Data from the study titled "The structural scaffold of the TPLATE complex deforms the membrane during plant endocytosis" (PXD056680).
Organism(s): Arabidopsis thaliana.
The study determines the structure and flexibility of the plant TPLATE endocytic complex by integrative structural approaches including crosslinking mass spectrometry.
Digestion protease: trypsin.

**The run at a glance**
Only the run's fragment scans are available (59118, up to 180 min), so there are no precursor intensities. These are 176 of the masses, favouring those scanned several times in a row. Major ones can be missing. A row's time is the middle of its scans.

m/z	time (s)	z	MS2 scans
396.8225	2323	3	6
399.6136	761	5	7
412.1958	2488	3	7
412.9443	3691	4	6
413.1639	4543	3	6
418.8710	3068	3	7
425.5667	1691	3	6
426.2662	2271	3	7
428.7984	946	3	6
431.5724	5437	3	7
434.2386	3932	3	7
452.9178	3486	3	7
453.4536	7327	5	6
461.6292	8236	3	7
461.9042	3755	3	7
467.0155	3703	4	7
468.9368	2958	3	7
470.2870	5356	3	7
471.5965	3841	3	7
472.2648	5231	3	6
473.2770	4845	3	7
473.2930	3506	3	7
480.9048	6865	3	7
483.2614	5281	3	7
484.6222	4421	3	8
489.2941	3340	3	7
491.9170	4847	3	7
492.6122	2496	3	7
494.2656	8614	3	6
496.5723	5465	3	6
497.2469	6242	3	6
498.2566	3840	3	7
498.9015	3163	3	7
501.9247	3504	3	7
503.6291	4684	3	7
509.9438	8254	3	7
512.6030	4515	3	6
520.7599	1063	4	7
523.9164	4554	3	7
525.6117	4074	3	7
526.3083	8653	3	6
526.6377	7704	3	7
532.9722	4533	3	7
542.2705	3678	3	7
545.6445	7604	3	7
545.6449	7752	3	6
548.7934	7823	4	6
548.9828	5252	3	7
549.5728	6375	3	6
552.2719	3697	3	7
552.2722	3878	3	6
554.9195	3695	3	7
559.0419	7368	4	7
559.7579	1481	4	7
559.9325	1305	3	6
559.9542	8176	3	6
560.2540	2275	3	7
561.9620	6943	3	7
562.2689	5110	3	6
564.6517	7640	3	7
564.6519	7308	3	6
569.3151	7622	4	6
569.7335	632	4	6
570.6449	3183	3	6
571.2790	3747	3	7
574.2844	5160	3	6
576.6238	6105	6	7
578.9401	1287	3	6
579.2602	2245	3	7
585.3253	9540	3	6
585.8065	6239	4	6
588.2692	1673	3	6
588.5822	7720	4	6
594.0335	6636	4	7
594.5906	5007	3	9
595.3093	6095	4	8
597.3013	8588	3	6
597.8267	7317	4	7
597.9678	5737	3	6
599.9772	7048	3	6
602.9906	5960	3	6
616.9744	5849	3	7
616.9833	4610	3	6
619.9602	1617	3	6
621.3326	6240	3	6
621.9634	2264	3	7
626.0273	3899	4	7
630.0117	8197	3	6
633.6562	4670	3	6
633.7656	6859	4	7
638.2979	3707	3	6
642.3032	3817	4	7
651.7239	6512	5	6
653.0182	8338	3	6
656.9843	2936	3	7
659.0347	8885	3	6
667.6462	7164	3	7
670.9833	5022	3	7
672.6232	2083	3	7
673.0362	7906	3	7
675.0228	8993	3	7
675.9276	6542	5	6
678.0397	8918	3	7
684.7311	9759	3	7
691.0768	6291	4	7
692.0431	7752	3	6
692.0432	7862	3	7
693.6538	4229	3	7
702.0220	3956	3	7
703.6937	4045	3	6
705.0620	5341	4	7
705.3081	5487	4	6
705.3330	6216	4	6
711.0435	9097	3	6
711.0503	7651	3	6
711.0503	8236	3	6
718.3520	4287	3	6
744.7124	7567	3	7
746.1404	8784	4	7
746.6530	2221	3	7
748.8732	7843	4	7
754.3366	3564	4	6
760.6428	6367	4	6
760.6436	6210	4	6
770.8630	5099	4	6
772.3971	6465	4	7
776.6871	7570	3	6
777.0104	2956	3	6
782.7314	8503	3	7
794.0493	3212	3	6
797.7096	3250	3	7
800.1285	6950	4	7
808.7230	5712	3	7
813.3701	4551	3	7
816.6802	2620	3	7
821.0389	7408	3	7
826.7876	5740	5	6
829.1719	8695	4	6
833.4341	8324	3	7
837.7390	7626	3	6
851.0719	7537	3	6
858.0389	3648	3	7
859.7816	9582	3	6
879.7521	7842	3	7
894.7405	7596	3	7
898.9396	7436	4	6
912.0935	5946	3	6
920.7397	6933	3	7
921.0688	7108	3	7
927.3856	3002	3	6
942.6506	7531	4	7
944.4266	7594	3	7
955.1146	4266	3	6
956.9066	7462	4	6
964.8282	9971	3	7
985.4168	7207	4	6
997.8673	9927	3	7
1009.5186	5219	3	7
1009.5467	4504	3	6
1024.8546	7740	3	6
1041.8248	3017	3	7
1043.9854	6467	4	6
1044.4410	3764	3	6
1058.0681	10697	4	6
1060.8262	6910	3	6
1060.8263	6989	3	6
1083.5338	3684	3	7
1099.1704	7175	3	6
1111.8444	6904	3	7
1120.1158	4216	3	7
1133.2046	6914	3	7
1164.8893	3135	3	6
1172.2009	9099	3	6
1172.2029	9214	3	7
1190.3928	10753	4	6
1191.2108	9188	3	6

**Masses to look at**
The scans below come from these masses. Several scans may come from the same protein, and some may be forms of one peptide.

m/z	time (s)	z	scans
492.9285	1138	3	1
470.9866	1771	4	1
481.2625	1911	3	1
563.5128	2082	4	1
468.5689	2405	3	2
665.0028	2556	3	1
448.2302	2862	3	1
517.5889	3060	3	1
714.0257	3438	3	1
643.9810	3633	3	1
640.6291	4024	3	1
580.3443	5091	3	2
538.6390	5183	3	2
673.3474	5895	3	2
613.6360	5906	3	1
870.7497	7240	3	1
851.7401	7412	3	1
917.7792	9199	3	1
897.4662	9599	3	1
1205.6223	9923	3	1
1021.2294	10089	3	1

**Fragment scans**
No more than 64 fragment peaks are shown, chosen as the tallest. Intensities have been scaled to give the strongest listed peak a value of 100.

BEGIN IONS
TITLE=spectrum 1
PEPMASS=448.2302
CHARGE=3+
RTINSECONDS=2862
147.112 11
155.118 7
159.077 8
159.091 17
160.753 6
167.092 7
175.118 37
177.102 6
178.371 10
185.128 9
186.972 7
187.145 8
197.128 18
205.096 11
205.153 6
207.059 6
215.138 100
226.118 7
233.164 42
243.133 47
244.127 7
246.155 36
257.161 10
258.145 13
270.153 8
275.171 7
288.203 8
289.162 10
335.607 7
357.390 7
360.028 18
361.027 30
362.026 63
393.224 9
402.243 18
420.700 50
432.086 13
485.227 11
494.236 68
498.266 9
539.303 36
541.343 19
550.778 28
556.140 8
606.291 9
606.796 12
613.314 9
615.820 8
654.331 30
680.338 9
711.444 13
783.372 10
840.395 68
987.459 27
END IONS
What each peak is:
a2+ 215.14
y7+ 840.40
y8++ 494.24
y7++ 420.70
b2+ 243.13
y1+ 175.12
y4+ 539.30
y5+ 654.33
y9++ 550.78
y8+ 987.46
y3+ 402.24
y10-H2O++ M+1 606.80
int. FG 205.10
y8-H2O++ 485.23
y6+ 783.37
y10-H2O++ 606.29
y4++ 270.15
y2+ 288.20
int. FG-CO 177.10
Interpretation: LELFGEDHNIR (prob. 0.99)
Source protein: Methyltransferase-like protein 1 (C24_LOCUS17477, A0A5S9XQV3)

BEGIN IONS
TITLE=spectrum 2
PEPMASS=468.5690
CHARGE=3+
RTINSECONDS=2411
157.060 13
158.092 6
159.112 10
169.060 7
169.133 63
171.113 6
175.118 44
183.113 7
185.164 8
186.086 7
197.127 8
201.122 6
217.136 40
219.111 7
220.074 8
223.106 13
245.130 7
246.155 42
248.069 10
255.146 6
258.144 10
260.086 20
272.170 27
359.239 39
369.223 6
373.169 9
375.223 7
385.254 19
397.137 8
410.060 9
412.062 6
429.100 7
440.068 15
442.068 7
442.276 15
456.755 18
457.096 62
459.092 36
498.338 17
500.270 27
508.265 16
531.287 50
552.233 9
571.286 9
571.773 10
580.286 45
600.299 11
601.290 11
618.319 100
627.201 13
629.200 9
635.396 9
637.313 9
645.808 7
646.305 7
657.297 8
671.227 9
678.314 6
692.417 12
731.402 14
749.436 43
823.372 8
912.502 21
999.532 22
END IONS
What each peak is:
y10++ 580.29
y1+ 175.12
y7+ 749.44
a2+ 217.14
y2+ 272.17
y9++ 500.27
y9+ 999.53
y8+ 912.50
y3+ 385.25
y8++ 456.76
y4+ 498.34
y6+ 692.42
y10-NH3++ 571.77
y5+ 635.40
b2+ 245.13
y7++ 375.22
y11++ M+1 646.31
y11++ 645.81
y2-NH3+ 255.15
y1-NH3+ 158.09
Interpretation: LMC[Carbamidomethyl]SYGGHILPR (prob. 0.99)
Source protein: PB1 domain-containing protein (AN1_LOCUS7164, A0A654EQW2)

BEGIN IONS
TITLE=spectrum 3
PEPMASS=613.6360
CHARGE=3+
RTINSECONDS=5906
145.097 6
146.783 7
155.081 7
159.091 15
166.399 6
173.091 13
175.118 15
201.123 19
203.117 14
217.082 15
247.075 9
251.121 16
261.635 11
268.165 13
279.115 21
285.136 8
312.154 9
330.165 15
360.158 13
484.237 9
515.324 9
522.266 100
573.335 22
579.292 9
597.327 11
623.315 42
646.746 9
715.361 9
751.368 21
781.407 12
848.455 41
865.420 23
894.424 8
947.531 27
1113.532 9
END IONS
What each peak is:
y4+ 522.27
y5+ 623.32
y7+ 865.42
y6+ 751.37
int. IS 201.12
int. ISE 330.17
int. SE 217.08
y1+ 175.12
b3-H2O+ 268.17
b2+ 173.09
int. IMD 360.16
y4++ 261.64
b6-H2O+ 597.33
b5-H2O+ 484.24
int. MD 247.08
int. ISE-H2O 312.15
b2-H2O+ 155.08
a2+ 145.10
Interpretation: ATISEIMDLNQTPSYR (prob. 0.90)
Source protein: At4g01860 (At4g01860, Q8RXC4)

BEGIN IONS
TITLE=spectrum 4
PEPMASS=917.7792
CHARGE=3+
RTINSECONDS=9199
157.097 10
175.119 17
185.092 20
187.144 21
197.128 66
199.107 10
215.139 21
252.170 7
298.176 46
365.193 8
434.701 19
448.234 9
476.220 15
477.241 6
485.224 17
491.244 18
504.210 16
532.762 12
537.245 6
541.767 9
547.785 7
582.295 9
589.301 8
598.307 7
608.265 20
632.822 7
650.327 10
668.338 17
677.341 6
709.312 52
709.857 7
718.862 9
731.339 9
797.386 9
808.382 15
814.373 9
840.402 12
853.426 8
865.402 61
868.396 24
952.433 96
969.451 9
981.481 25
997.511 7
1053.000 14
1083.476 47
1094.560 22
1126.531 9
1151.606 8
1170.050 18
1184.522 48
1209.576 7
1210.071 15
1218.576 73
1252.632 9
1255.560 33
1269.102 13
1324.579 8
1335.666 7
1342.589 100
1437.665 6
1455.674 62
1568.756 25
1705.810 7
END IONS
What each peak is:
y12+ 1342.59
y8+ 952.43
y22++ 1218.58
b2-H2O+ 197.13
y13+ 1455.67
y7+ 865.40
y5+ 709.31
y10+ 1184.52
y9+ 1083.48
b3-H2O+ 298.18
y11+ 1255.56
y14+ 1568.76
a2+ 187.14
b2+ 215.14
int. PS 185.09
y4+ 608.27
y21++ 1170.05
y1+ 175.12
int. PSFGD 504.21
y6+ 808.38
y22-NH3++ 1210.07
y19++ 1053.00
y23++ 1269.10
int. GV 157.10
int. TP 199.11
y20++ 1126.53
y3+ 448.23
y12-H2O+ 1324.58
int. LNH 365.19
y15+ 1705.81
y22-H2O++ 1209.58
y13-H2O+ 1437.67
Interpretation: LTTPSFGDLNHLISATMSGVTC[Carbamidomethyl]C[Carbamidomethyl]LR (prob. 0.99)
Source protein: Tubulin beta-8 chain (TUBB8, P29516) (or a close relative)

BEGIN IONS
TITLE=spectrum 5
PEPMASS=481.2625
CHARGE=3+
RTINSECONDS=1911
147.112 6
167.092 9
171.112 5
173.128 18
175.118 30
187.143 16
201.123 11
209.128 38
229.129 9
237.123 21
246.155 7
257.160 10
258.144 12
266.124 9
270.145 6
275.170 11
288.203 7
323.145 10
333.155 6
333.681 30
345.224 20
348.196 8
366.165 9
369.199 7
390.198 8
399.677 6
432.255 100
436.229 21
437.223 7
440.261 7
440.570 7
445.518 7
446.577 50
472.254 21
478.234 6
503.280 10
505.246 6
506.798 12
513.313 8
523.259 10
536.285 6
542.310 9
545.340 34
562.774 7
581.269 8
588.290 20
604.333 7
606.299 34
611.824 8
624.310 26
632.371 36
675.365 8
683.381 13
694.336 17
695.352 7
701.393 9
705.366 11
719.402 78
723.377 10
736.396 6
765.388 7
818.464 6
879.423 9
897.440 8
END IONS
What each peak is:
y4+ 432.26
y7+ 719.40
y6+ 632.37
y5+ 545.34
b7-H2O+ 606.30
y1+ 175.12
b7+ 624.31
b5+ 436.23
y3+ 345.22
int. IS-CO 173.13
int. GIS 258.14
int. IS 201.12
b8-H2O+ 705.37
b8+ 723.38
b4+ 323.15
b6+ 523.26
y7-H2O+ 701.39
b3+ 266.12
b10-H2O+ 879.42
y2-NH3+ 229.13
b10+ 897.44
y2+ 246.16
y8+ 818.46
b6-H2O+ 505.25
int. GI 171.11
Interpretation: GAHGISTVSSLSVAR (prob. 0.99)
Source protein: At4g01860 (At4g01860, Q8RXC4)

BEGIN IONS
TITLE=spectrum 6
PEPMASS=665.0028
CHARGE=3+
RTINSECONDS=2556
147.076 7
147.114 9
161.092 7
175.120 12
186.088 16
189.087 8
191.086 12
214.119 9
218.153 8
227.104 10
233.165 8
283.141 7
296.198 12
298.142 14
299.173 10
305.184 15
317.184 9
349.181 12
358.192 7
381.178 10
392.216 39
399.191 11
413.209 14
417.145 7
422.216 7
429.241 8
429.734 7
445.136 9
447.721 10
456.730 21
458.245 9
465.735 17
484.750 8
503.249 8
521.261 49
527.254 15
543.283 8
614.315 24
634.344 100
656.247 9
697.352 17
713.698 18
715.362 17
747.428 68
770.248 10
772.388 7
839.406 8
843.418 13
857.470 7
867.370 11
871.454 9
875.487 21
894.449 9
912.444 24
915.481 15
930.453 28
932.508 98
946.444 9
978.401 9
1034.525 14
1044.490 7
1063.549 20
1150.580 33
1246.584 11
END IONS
What each peak is:
y6+ 634.34
y9+ 932.51
y7+ 747.43
y5+ 521.26
y4+ 392.22
y11+ 1150.58
b9+ 930.45
b6+ 614.32
b9-H2O+ 912.44
b9-H2O++ 456.73
y8+ 875.49
y10+ 1063.55
b7+ 715.36
b7-H2O+ 697.35
b9++ 465.74
int. GQ 186.09
y9-NH3+ 915.48
y3+ 305.18
b8-H2O++ 413.21
int. PEA 298.14
b8+ 843.42
b7-H2O++ 349.18
int. PEAT 399.19
b12+ 1246.58
int. PE 227.10
b3-H2O+ 299.17
b3+ 317.18
y17-NH3++ 894.45
y9-NH3++ 458.25
y1+ 147.11
y5-H2O+ 503.25
b2+ 189.09
y2+ 218.15
y8-H2O++ 429.24
b5+ 543.28
b7++ 358.19
y8-H2O+ 857.47
a2+ 161.09
y8-NH3++ 429.73
b8++ 422.22
Interpretation: TSKPEATQSMGQILESSAK (prob. 0.99)
Source protein: PB1 domain-containing protein (AN1_LOCUS7164, A0A654EQW2)

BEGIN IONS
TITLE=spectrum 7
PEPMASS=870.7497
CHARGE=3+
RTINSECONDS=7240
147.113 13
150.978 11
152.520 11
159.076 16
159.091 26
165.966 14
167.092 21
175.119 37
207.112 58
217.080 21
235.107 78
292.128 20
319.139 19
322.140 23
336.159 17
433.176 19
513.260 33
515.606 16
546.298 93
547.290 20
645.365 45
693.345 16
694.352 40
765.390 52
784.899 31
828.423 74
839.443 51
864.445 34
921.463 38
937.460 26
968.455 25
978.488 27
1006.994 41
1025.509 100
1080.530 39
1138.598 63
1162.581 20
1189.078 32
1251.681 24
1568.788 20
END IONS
What each peak is:
y10+ 1025.51
y6+ 546.30
b2+ 235.11
y16++ 828.42
y11+ 1138.60
a2+ 207.11
y8+ 839.44
y7+ 645.37
y19++ 1006.99
y20++ 1080.53
y17++ 921.46
y1+ 175.12
y10++ 513.26
y15++ 784.90
y18++ 978.49
imm. W 159.09
y12+ 1251.68
b3+ 322.14
int. SE 217.08
y15+ 1568.79
b4-H2O+ 433.18
int. FGN 319.14
int. AS 159.08
Interpretation: YASEFGNWSTSELLGEH[Carbamidomethyl]VGGSAVR (prob. 0.90)
Source protein: At4g01860 (At4g01860, Q8RXC4)

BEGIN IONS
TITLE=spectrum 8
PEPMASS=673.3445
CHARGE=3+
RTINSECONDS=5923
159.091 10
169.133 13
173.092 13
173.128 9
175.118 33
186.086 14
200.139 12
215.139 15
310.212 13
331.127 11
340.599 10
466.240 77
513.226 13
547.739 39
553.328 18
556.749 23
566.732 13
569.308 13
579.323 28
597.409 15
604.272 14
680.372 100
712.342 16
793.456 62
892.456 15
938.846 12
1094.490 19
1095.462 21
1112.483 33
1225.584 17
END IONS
What each peak is:
y6+ 680.37
y4+ 466.24
y7+ 793.46
b11-H2O++ 547.74
y1+ 175.12
b11+ 1112.48
y5+ 579.32
b11-NH3+ 1095.46
int. LT 215.14
b10++ 513.23
int. AGSD 331.13
Interpretation: VGIC[Carbamidomethyl]HQAGSDSLLTLGSFR (prob. 0.90)
Source protein: Probable CCR4-associated factor 1 homolog 10 (CAF1-10, Q9LEU4)

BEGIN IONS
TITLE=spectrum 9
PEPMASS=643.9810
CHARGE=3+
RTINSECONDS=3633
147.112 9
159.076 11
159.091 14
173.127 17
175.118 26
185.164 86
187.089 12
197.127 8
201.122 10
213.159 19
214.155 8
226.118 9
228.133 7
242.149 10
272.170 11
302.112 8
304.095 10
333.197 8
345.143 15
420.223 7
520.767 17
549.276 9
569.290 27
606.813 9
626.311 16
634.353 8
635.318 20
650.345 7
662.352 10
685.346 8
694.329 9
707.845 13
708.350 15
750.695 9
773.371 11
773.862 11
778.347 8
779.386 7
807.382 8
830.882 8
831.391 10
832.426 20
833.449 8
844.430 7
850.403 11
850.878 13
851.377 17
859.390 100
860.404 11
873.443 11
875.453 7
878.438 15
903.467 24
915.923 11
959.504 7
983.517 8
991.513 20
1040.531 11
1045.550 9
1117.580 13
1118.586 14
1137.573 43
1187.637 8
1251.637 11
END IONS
What each peak is:
y15++ 859.39
a2+ 185.16
y10+ 1137.57
y10++ 569.29
y8+ 903.47
y7+ 832.43
b2+ 213.16
y15-NH3++ M+1 851.38
y9++ 520.77
y11++ 626.31
y12++ M+1 708.35
imm. W 159.09
y12++ 707.85
y15-NH3++ 850.88
y16++ 915.92
y11+ 1251.64
y9+ 1040.53
y13++ 773.37
int. GDM 304.10
y14++ M+1 831.39
int. AGL 242.15
y1+ 147.11
y14++ 830.88
y2+ 333.20
y3+ 420.22
int. LN 228.13
Interpretation: VIGDMYNPHAGLNQSWK (prob. 0.99)
Source protein: At4g01860 (At4g01860, Q8RXC4)

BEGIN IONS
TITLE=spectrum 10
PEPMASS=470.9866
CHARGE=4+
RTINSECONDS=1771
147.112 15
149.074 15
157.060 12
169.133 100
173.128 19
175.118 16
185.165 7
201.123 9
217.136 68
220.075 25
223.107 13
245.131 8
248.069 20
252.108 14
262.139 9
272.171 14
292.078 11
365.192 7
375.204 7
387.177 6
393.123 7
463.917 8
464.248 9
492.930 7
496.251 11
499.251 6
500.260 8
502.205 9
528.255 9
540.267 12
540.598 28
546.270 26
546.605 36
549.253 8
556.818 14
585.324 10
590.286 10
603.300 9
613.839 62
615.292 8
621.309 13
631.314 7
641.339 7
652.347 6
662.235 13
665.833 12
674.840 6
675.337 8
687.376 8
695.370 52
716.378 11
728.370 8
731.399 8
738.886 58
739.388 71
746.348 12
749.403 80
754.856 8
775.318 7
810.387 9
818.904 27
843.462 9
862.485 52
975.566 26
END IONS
Against scan 2, the neutral mass is about 477.23 Da heavier. Shared peaks include scan 2's b2+. Moved by the same mass, divided by the ion's charge: that scan's y1+ to 652.35 (y5+ here), y2+ to 749.40 (y6+ here), y3+ to 862.49 (y7+ here), y4+ to 975.57 (y8+ here), y7++ to 613.84 (y11++ here).
What each peak is:
y6+ 749.40
y13++ M+1 739.39
a2+ 217.14
y11++ 613.84
y13++ 738.89
y12++ 695.37
y7+ 862.49
y14+++ M+1 546.61
b14+++ 540.60
y14++ 818.90
y14+++ 546.27
y8+ 975.57
int. C[Carbamidomethyl]S-CO 220.08
int. C[Carbamidomethyl]S 248.07
y1+ 147.11
int. GGH 252.11
y9++ 556.82
int. MC[Carbamidomethyl] 292.08
y4+ 496.25
y10++ 585.32
y2+ 262.14
int. PRPHD 603.30
b14++ 810.39
y12+++ M+1 464.25
y6-H2O+ 731.40
b2+ 245.13
b11++ 615.29
y12+++ 463.92
int. GGHI 365.19
y13+++ 492.93
y6++ 375.20
y5+ 652.35
Interpretation: LMC[Carbamidomethyl]SYGGHILPRPHDK (prob. 0.99)
Source protein: PB1 domain-containing protein (AN1_LOCUS7164, A0A654EQW2)

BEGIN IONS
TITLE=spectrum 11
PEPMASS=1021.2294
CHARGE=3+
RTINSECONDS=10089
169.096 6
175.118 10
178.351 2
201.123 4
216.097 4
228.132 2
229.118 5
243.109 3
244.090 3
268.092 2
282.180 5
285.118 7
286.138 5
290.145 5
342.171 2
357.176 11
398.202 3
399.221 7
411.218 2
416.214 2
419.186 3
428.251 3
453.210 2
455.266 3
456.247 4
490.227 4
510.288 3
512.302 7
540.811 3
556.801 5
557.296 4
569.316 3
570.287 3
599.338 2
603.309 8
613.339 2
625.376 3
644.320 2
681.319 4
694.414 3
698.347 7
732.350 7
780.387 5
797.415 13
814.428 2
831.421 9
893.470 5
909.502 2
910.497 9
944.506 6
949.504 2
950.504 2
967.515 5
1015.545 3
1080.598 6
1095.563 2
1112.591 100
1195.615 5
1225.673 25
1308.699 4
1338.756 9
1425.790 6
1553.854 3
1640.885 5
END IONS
What each peak is:
y10+ 1112.59
y11+ 1225.67
b7+ 797.42
b3+ 357.18
y1+ 175.12
y12+ 1338.76
y7+ 831.42
b8+ 910.50
y5+ 603.31
y6+ 732.35
b6+ 698.35
int. IGID 399.22
int. PA 169.10
y13+ 1425.79
b10+ 1080.60
y8+ 944.51
b9+ 967.52
int. LPA 282.18
b7-NH3+ 780.39
y10++ 556.80
y2+ 290.15
b2+ 229.12
int. GID 286.14
b11+ 1195.62
y15+ 1640.89
b8-NH3+ 893.47
b12+ 1308.70
y4+ 490.23
b4+ 456.25
int. SQ 216.10
b6-NH3+ 681.32
a2+ 201.12
int. PAIVE 510.29
y9+ 1015.55
a4+ 428.25
b5+ 570.29
y14+ 1553.85
y3+ 419.19
int. DQ 244.09
int. NQ 243.11
b9-NH3+ 950.50
y10-NH3+ 1095.56
y11++ 613.34
b9-H2O+ 949.50
int. QV 228.13
y7++ 416.21
Interpretation: LDQVNQVIGIDLLSQSLLPAIVELAEDR (prob. 0.99)
Source protein: Serine/threonine-protein phosphatase 2A 65 kDa regulatory subunit A alpha isoform (PP2AA1, Q38845) (or a close relative)

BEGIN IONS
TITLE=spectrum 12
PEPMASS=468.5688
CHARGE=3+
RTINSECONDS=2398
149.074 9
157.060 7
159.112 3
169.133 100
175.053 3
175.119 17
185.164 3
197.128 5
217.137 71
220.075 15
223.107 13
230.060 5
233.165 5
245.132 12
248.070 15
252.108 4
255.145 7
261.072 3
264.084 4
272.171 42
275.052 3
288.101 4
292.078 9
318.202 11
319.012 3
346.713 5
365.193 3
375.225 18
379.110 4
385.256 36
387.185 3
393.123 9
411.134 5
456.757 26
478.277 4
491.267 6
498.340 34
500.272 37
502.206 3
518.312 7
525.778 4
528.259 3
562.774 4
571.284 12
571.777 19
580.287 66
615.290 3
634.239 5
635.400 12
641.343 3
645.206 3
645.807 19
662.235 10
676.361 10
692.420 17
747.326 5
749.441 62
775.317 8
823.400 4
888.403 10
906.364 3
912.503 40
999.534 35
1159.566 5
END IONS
The same precursor as scan 2 and at about the same time. Shared peaks include scan 2's y7+, y7++, y8+, y8++, y9+, y9++, y10++ and y11++.
What each peak is:
a2+ 217.14
y10++ 580.29
y7+ 749.44
y2+ 272.17
y8+ 912.50
y9++ 500.27
y3+ 385.26
y9+ 999.53
y4+ 498.34
y8++ 456.76
y10-NH3++ 571.78
y11++ 645.81
y7++ 375.23
y6+ 692.42
y1+ 175.12
int. C[Carbamidomethyl]S 248.07
int. C[Carbamidomethyl]S-CO 220.08
y5+ 635.40
b2+ 245.13
y10-H2O++ 571.28
y5++ 318.20
int. C[Carbamidomethyl]SY-H2O 393.12
int. MC[Carbamidomethyl] 292.08
y2-NH3+ 255.15
y9-H2O++ 491.27
int. C[Carbamidomethyl]SY 411.13
int. C[Carbamidomethyl]S-H2O 230.06
y6++ 346.71
y10+ 1159.57
int. GGH 252.11
int. MC[Carbamidomethyl]-CO 264.08
int. MC[Carbamidomethyl]S 379.11
b11++ 615.29
b8+ 906.36
int. GGHI 365.19
Interpretation: LMC[Carbamidomethyl]SYGGHILPR (prob. 0.99)
Source protein: PB1 domain-containing protein (AN1_LOCUS7164, A0A654EQW2)

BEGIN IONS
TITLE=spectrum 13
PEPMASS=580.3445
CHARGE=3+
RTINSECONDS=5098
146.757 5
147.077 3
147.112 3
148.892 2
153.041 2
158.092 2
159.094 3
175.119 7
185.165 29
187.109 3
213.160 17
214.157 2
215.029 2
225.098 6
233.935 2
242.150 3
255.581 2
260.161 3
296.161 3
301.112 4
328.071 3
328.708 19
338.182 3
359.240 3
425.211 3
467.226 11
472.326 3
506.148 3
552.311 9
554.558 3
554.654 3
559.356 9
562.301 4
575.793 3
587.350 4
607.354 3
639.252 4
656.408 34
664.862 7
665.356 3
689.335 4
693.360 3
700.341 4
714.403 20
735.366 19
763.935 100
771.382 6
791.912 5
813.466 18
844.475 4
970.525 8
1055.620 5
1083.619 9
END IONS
What each peak is:
y14++ 763.94
y6+ 656.41
a2+ 185.17
y13++ 714.40
y6++ 328.71
y15++ 813.47
b2+ 213.16
y5+ 559.36
b10+ 1083.62
b9+ 970.53
y12++ 664.86
y1+ 175.12
a10+ 1055.62
y11++ 607.35
y4+ 472.33
y3+ 359.24
y1-NH3+ 158.09
Interpretation: IVVVDRNSSLPSLIAR (prob. 0.99)
Source protein: PB1 domain-containing protein (AN1_LOCUS7164, A0A654EQW2)

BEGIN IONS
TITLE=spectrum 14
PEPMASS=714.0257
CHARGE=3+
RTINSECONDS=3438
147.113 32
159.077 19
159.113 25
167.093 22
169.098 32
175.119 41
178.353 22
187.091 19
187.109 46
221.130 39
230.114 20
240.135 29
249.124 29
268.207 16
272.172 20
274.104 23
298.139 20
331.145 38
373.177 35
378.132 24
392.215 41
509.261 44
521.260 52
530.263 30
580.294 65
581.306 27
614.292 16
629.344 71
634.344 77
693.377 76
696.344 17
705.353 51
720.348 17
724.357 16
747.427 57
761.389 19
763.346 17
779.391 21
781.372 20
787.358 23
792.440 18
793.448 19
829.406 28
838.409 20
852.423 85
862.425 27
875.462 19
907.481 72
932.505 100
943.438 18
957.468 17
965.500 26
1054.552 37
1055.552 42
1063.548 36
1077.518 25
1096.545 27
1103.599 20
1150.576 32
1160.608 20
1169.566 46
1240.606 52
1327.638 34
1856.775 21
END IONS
Compared with scan 6, the neutral mass is about 147.07 Da heavier. Shared peaks include scan 6's y1+, y4+, y5+, y6+, y7+, y9+, y10+ and y11+. Shifted by that mass: scan 6's b6+ to 761.39 (b7+ here), b7+ to 862.43 (b8+ here), b9+ to 1077.52 (b10+ here).
What each peak is:
y9+ 932.51
y6+ 634.34
y7+ 747.43
y5+ 521.26
y4+ 392.22
a2+ 221.13
y10+ 1063.55
y1+ 147.11
y11+ 1150.58
b10-H2O++ 530.26
b2+ 249.12
b8+ 862.43
b10+ 1077.52
int. PEA 298.14
y15-H2O++ 781.37
b7+ 761.39
Interpretation: FTSKPEATQSMGQILESSAK (prob. 0.99)
Source protein: PB1 domain-containing protein (AN1_LOCUS7164, A0A654EQW2)

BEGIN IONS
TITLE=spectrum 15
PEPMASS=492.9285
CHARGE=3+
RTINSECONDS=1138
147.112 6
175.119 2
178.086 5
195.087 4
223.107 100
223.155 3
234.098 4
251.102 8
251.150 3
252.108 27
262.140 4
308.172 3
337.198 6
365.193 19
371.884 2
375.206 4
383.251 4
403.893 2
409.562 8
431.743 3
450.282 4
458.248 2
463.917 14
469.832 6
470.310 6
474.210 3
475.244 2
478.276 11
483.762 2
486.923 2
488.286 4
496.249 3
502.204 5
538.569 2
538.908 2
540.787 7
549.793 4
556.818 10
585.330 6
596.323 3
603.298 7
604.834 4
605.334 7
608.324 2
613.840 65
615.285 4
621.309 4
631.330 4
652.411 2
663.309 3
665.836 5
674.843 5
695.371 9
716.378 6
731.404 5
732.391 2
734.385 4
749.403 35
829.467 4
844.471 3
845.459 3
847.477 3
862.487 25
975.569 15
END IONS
Relative to scan 10, this peptide measures about 404.15 Da lighter. Shared peaks include scan 10's y6++, y7+, y8+, y9++, y10++, y11++, y12++ and y12+++. Moved by the same mass, divided by the ion's charge: that scan's b14++ to 608.32 (b11++ here).
What each peak is:
a2+ 223.11
y11++ 613.84
y6+ 749.40
int. GGH 252.11
y7+ 862.49
int. GGHI 365.19
y8+ 975.57
y12+++ 463.92
y9++ 556.82
y12++ 695.37
b2+ 251.10
y11+++ 409.56
y11-NH3++ 605.33
int. PRPHD 603.30
y10++ 585.33
y1+ 147.11
b12++ 665.84
b5+ 502.20
y11-H2O++ 604.83
int. GH 195.09
b6+ 615.29
y8++ 488.29
y2+ 262.14
y6++ 375.21
y4+ 496.25
a5+ 474.21
y7-H2O+ 844.47
int. HI-CO 223.16
int. HI 251.15
y7++ 431.74
y7-NH3+ 845.46
int. GHI 308.17
prec-H2O+++ 486.92
b11++ 608.32
Interpretation: SYGGHILPRPHDK (prob. 0.99)
Source protein: PB1 domain-containing protein (AN1_LOCUS7164, A0A654EQW2)

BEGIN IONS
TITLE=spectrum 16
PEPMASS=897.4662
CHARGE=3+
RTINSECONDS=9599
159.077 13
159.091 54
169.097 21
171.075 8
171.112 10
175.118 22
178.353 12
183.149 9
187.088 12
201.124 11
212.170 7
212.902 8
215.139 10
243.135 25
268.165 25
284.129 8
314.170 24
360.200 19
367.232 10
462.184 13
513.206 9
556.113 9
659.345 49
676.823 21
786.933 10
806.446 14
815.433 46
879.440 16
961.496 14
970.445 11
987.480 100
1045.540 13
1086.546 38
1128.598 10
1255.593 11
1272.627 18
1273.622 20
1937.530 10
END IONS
What each peak is:
y10+ 987.48
imm. W 159.09
y6+ 659.35
y8+ 815.43
y11+ 1086.55
b2+ 243.14
b3+ 314.17
y1+ 175.12
y12+ M+1 1273.62
y3+ 360.20
y12+ 1272.63
y12-NH3+ 1255.59
y10-NH3+ 970.45
a2+ 215.14
int. GL 171.11
Interpretation: IEAIADTPSFLFLWVGDGVGLEQGR (prob. 0.90)
Source protein: Methyltransferase-like protein 1 (C24_LOCUS17477, A0A5S9XQV3)

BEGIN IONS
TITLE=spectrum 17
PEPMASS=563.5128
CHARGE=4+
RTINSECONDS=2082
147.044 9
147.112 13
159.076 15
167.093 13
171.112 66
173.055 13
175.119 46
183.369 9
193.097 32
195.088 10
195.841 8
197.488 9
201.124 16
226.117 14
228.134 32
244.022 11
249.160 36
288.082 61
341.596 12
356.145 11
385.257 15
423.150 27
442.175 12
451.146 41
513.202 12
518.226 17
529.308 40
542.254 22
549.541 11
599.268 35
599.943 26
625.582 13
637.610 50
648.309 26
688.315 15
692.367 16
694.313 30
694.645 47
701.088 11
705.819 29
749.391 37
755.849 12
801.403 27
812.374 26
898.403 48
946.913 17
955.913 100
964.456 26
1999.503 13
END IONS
What each peak is:
y17++ 955.91
b2+ 171.11
int. DGD 288.08
y17+++ 637.61
y16++ 898.40
y19+++ M+1 694.65
y1+ 175.12
y16+++ 599.27
b3+ 228.13
y19+++ 694.31
y12++ 705.82
y7+ 801.40
y14++ 812.37
y11++ 648.31
y17-H2O++ 946.91
int. SA 159.08
int. HG-CO 167.09
int. DG 173.06
int. HG 195.09
Interpretation: AVGLDGDNVDHGHYSASHMLR (prob. 0.99)
Source protein: At4g01860 (At4g01860, Q8RXC4)

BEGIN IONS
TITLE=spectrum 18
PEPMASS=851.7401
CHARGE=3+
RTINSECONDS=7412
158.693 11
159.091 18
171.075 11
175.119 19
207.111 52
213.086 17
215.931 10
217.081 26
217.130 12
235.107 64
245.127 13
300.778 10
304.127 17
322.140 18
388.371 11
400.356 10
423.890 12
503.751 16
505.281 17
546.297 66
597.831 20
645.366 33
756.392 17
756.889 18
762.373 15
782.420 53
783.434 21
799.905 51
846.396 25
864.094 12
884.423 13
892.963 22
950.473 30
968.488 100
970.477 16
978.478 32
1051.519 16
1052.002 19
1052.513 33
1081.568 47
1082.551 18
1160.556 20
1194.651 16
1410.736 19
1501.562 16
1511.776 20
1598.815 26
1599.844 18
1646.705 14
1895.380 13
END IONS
Relative to scan 7, this peptide measures about 57.03 Da lighter. Recurring here: that scan's b2+, b3+, y1+, y6+ and y7+. Shifted by that mass: scan 7's y8+ to 782.42, y10+ to 968.49, y11+ to 1081.57, y12+ to 1194.65, y15+ to 1511.78.
What each peak is:
y10+ 968.49
y6+ 546.30
b2+ 235.11
y8+ 782.42
a2+ 207.11
y16++ 799.91
y11+ 1081.57
y7+ 645.37
y20++ M+1 1052.51
y19++ 978.48
y10-H2O+ 950.47
int. SE 217.08
y16+ 1598.82
y12++ 597.83
y15+ 1511.78
y14+ 1410.74
y20++ 1052.00
y1+ 175.12
y15++ M+1 756.89
b3+ 322.14
imm. W 159.09
b3-H2O+ 304.13
y15++ 756.39
y12+ 1194.65
y17-NH3++ 884.42
Interpretation: YASEFGNWSTSELLGEHVGGSAVR (prob. 0.99)
Source protein: At4g01860 (At4g01860, Q8RXC4)

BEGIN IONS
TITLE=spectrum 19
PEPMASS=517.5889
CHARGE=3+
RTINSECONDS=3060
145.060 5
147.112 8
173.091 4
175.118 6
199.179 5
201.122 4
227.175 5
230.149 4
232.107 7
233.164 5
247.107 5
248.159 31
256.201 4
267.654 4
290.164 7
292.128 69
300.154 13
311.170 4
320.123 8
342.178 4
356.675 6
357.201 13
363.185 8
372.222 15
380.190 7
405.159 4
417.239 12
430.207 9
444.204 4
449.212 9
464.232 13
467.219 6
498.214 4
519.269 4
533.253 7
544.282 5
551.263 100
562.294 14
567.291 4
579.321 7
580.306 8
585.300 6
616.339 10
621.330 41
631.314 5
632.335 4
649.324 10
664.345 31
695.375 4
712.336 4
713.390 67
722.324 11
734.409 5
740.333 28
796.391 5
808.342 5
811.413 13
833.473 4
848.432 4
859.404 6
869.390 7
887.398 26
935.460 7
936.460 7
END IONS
What each peak is:
y5+ 551.26
y6+ 664.35
y2+ 248.16
b6+ 740.33
b7+ 887.40
b5-H2O+ 562.29
y7+ 811.41
y4+ 464.23
b6-H2O+ 722.32
b4-H2O+ 449.21
y3+ 363.19
b5+ 580.31
y1+ 147.11
b7-H2O+ 869.39
b3+ 380.19
y5-H2O+ 533.25
b4+ 467.22
a7+ 859.40
a6+ 712.34
int. STDT 405.16
int. SL 201.12
b7++ 444.20
y3-H2O++ 173.09
y2-H2O+ 230.15
Interpretation: ELHSLC[Carbamidomethyl]FISTDTK (prob. 0.99)
Source protein: At4g01860 (At4g01860, Q8RXC4)

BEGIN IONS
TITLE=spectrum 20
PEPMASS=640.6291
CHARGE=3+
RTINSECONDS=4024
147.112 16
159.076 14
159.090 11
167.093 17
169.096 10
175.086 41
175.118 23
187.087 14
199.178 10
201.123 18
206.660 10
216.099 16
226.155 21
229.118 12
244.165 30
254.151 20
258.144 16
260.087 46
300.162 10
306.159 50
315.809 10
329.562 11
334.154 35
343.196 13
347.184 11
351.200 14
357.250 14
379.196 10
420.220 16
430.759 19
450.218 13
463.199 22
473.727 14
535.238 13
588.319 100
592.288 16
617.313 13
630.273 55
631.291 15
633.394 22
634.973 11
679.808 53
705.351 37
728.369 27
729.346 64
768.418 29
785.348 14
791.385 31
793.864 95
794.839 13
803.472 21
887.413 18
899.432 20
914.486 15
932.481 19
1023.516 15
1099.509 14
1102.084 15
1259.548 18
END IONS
What each peak is:
y14++ 793.86
y13++ 729.35
y11++ 630.27
y12++ 679.81
a2+ 306.16
y7+ 705.35
b2+ 334.15
y1+ 175.12
b3+ 463.20
y8+ 899.43
int. EV-CO 201.12
y11+ 1259.55
y4+ 420.22
y10+ 1099.51
int. TG 159.08
b13-H2O++ 785.35
y8++ 450.22
int. EV 229.12
imm. W 159.09
Interpretation: FWEVVC[Carbamidomethyl]AEH[Carbamidomethyl]GIDSTGR (prob. 0.75)
Source protein: Tubulin beta-8 chain (TUBB8, P29516), if the peptide is right

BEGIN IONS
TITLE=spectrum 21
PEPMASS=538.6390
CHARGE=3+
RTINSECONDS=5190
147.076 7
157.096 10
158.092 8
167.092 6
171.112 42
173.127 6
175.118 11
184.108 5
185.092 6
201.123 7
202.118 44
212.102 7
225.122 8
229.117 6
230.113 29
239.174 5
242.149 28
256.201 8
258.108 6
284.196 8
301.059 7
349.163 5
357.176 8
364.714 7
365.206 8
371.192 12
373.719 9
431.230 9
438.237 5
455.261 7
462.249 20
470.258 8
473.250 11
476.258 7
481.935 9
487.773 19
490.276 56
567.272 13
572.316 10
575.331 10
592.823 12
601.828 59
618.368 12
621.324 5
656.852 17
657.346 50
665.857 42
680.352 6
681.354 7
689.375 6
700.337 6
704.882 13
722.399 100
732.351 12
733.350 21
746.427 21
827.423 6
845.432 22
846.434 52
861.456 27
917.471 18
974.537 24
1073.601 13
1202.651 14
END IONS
What each peak is:
y12++ 722.40
y10++ 601.83
y4+ 490.28
y11-NH3++ 657.35
y11++ 665.86
b2+ 171.11
int. QE-CO 230.11
int. LQ 242.15
y7+ 861.46
y8+ 974.54
y6+ 746.43
y8++ 487.77
y11-H2O++ 656.85
y10+ 1202.65
y9+ 1073.60
y5+ 618.37
int. LQE 371.19
y10-H2O++ 592.82
y4-NH3+ 473.25
y1+ 175.12
y12+++ 481.94
y6++ 373.72
y7++ 431.23
y6-NH3++ 365.21
int. QEV 357.18
y1-NH3+ 158.09
b3+ 284.20
a3+ 256.20
int. VLQE 470.26
int. EV-CO 201.12
int. QE 258.11
int. EV 229.12
Interpretation: AVLQEVLDQKPAFR (prob. 0.99)
Source protein: Translation initiation factor eIF2B subunit gamma (At5g19485, Q1G3F7)

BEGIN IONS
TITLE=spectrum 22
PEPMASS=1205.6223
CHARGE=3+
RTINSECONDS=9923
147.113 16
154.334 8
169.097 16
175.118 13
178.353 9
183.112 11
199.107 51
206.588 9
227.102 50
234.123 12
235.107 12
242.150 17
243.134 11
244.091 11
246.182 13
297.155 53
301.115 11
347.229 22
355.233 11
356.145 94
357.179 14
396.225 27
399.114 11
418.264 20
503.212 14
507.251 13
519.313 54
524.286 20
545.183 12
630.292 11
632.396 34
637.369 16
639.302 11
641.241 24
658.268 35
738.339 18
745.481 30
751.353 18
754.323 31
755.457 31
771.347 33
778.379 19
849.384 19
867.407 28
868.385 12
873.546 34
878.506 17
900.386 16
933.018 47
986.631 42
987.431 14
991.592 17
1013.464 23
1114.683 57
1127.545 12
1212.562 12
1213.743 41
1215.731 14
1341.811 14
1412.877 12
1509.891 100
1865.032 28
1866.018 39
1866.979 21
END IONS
What each peak is:
y14+ 1509.89
int. PEE 356.15
y10+ 1114.68
y5+ 519.31
int. PAQ 297.16
int. PE-CO 199.11
int. PE 227.10
y17++ 933.02
y9+ 986.63
y11+ 1213.74
b6+ 658.27
y8+ 873.55
y6+ 632.40
b7+ 771.35
b7-NH3+ 754.32
y14++ 755.46
y7+ 745.48
y17+ 1865.03
b8-NH3+ 867.41
int. PAQV 396.23
b6-NH3+ 641.24
b9+ 1013.46
y3+ 347.23
y4+ 418.26
int. PAQVQ 524.29
int. QL 242.15
y1+ 147.11
int. PAQVQL 637.37
int. PA 169.10
y12+ 1341.81
int. FPEE 503.21
int. LEN 357.18
y2+ 246.18
int. SF 235.11
int. EN 244.09
int. EL 243.13
int. DNA 301.12
int. LQL 355.23
Interpretation: IDNADELLESFLENFPEEPAQVQLQLLTATVK (prob. 0.99)
Source protein: Beta-adaptin-like protein B (BETAB-AD, Q9SUS3) (or a close relative)

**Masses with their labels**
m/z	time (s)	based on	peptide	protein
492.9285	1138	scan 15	SYGGHILPRPHDK	PB1 domain-containing protein (A0A654EQW2)
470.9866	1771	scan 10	LMC[Carbamidomethyl]SYGGHILPRPHDK	PB1 domain-containing protein (A0A654EQW2)
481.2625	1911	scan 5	GAHGISTVSSLSVAR	At4g01860 (Q8RXC4)
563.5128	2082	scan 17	AVGLDGDNVDHGHYSASHMLR	At4g01860 (Q8RXC4)
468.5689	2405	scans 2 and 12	LMC[Carbamidomethyl]SYGGHILPR	PB1 domain-containing protein (A0A654EQW2)
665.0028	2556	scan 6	TSKPEATQSMGQILESSAK	PB1 domain-containing protein (A0A654EQW2)
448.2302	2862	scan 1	LELFGEDHNIR	Methyltransferase-like protein 1 (A0A5S9XQV3)
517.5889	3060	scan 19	ELHSLC[Carbamidomethyl]FISTDTK	At4g01860 (Q8RXC4)
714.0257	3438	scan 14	FTSKPEATQSMGQILESSAK	PB1 domain-containing protein (A0A654EQW2)
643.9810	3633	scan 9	VIGDMYNPHAGLNQSWK	At4g01860 (Q8RXC4)
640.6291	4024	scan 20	FWEVVC[Carbamidomethyl]AEH[Carbamidomethyl]GIDSTGR (uncertain)	TUBB8, if the peptide is right
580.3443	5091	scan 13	IVVVDRNSSLPSLIAR	PB1 domain-containing protein (A0A654EQW2)
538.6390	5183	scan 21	AVLQEVLDQKPAFR	Translation initiation factor eIF2B subunit gamma (Q1G3F7)
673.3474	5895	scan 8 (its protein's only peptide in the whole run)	VGIC[Carbamidomethyl]HQAGSDSLLTLGSFR	CAF1-10 (rests on one peptide)
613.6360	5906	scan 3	ATISEIMDLNQTPSYR	At4g01860 (Q8RXC4)
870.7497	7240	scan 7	YASEFGNWSTSELLGEH[Carbamidomethyl]VGGSAVR	At4g01860 (Q8RXC4)
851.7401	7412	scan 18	YASEFGNWSTSELLGEHVGGSAVR	At4g01860 (Q8RXC4)
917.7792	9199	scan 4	LTTPSFGDLNHLISATMSGVTC[Carbamidomethyl]C[Carbamidomethyl]LR	TUBB8 (or a close relative)
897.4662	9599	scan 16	IEAIADTPSFLFLWVGDGVGLEQGR	Methyltransferase-like protein 1 (A0A5S9XQV3)
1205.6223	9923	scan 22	IDNADELLESFLENFPEEPAQVQLQLLTATVK	BETAB-AD (or a close relative)
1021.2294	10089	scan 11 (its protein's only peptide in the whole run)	LDQVNQVIGIDLLSQSLLPAIVELAEDR	PP2AA1 (or a close relative) (rests on one peptide)

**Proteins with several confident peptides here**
- Scans 1 and 16: 2 peptides of Methyltransferase-like protein 1 (C24_LOCUS17477, A0A5S9XQV3). These scans cover residues 674-698 and 797-807 of its 963 residues.
- Scans 2, 6, 10, 12, 13, 14 and 15: 6 peptides of PB1 domain-containing protein (AN1_LOCUS7164, A0A654EQW2). These scans cover residues 77-92, 103-118 and 179-198 of its 720 residues.
- Scans 3, 5, 7, 9, 17, 18 and 19: 6 peptides of At4g01860 (At4g01860, Q8RXC4). These scans cover residues 210-230, 472-488, 600-614, 756-768, 799-822 and 1204-1219 of its 1308 residues.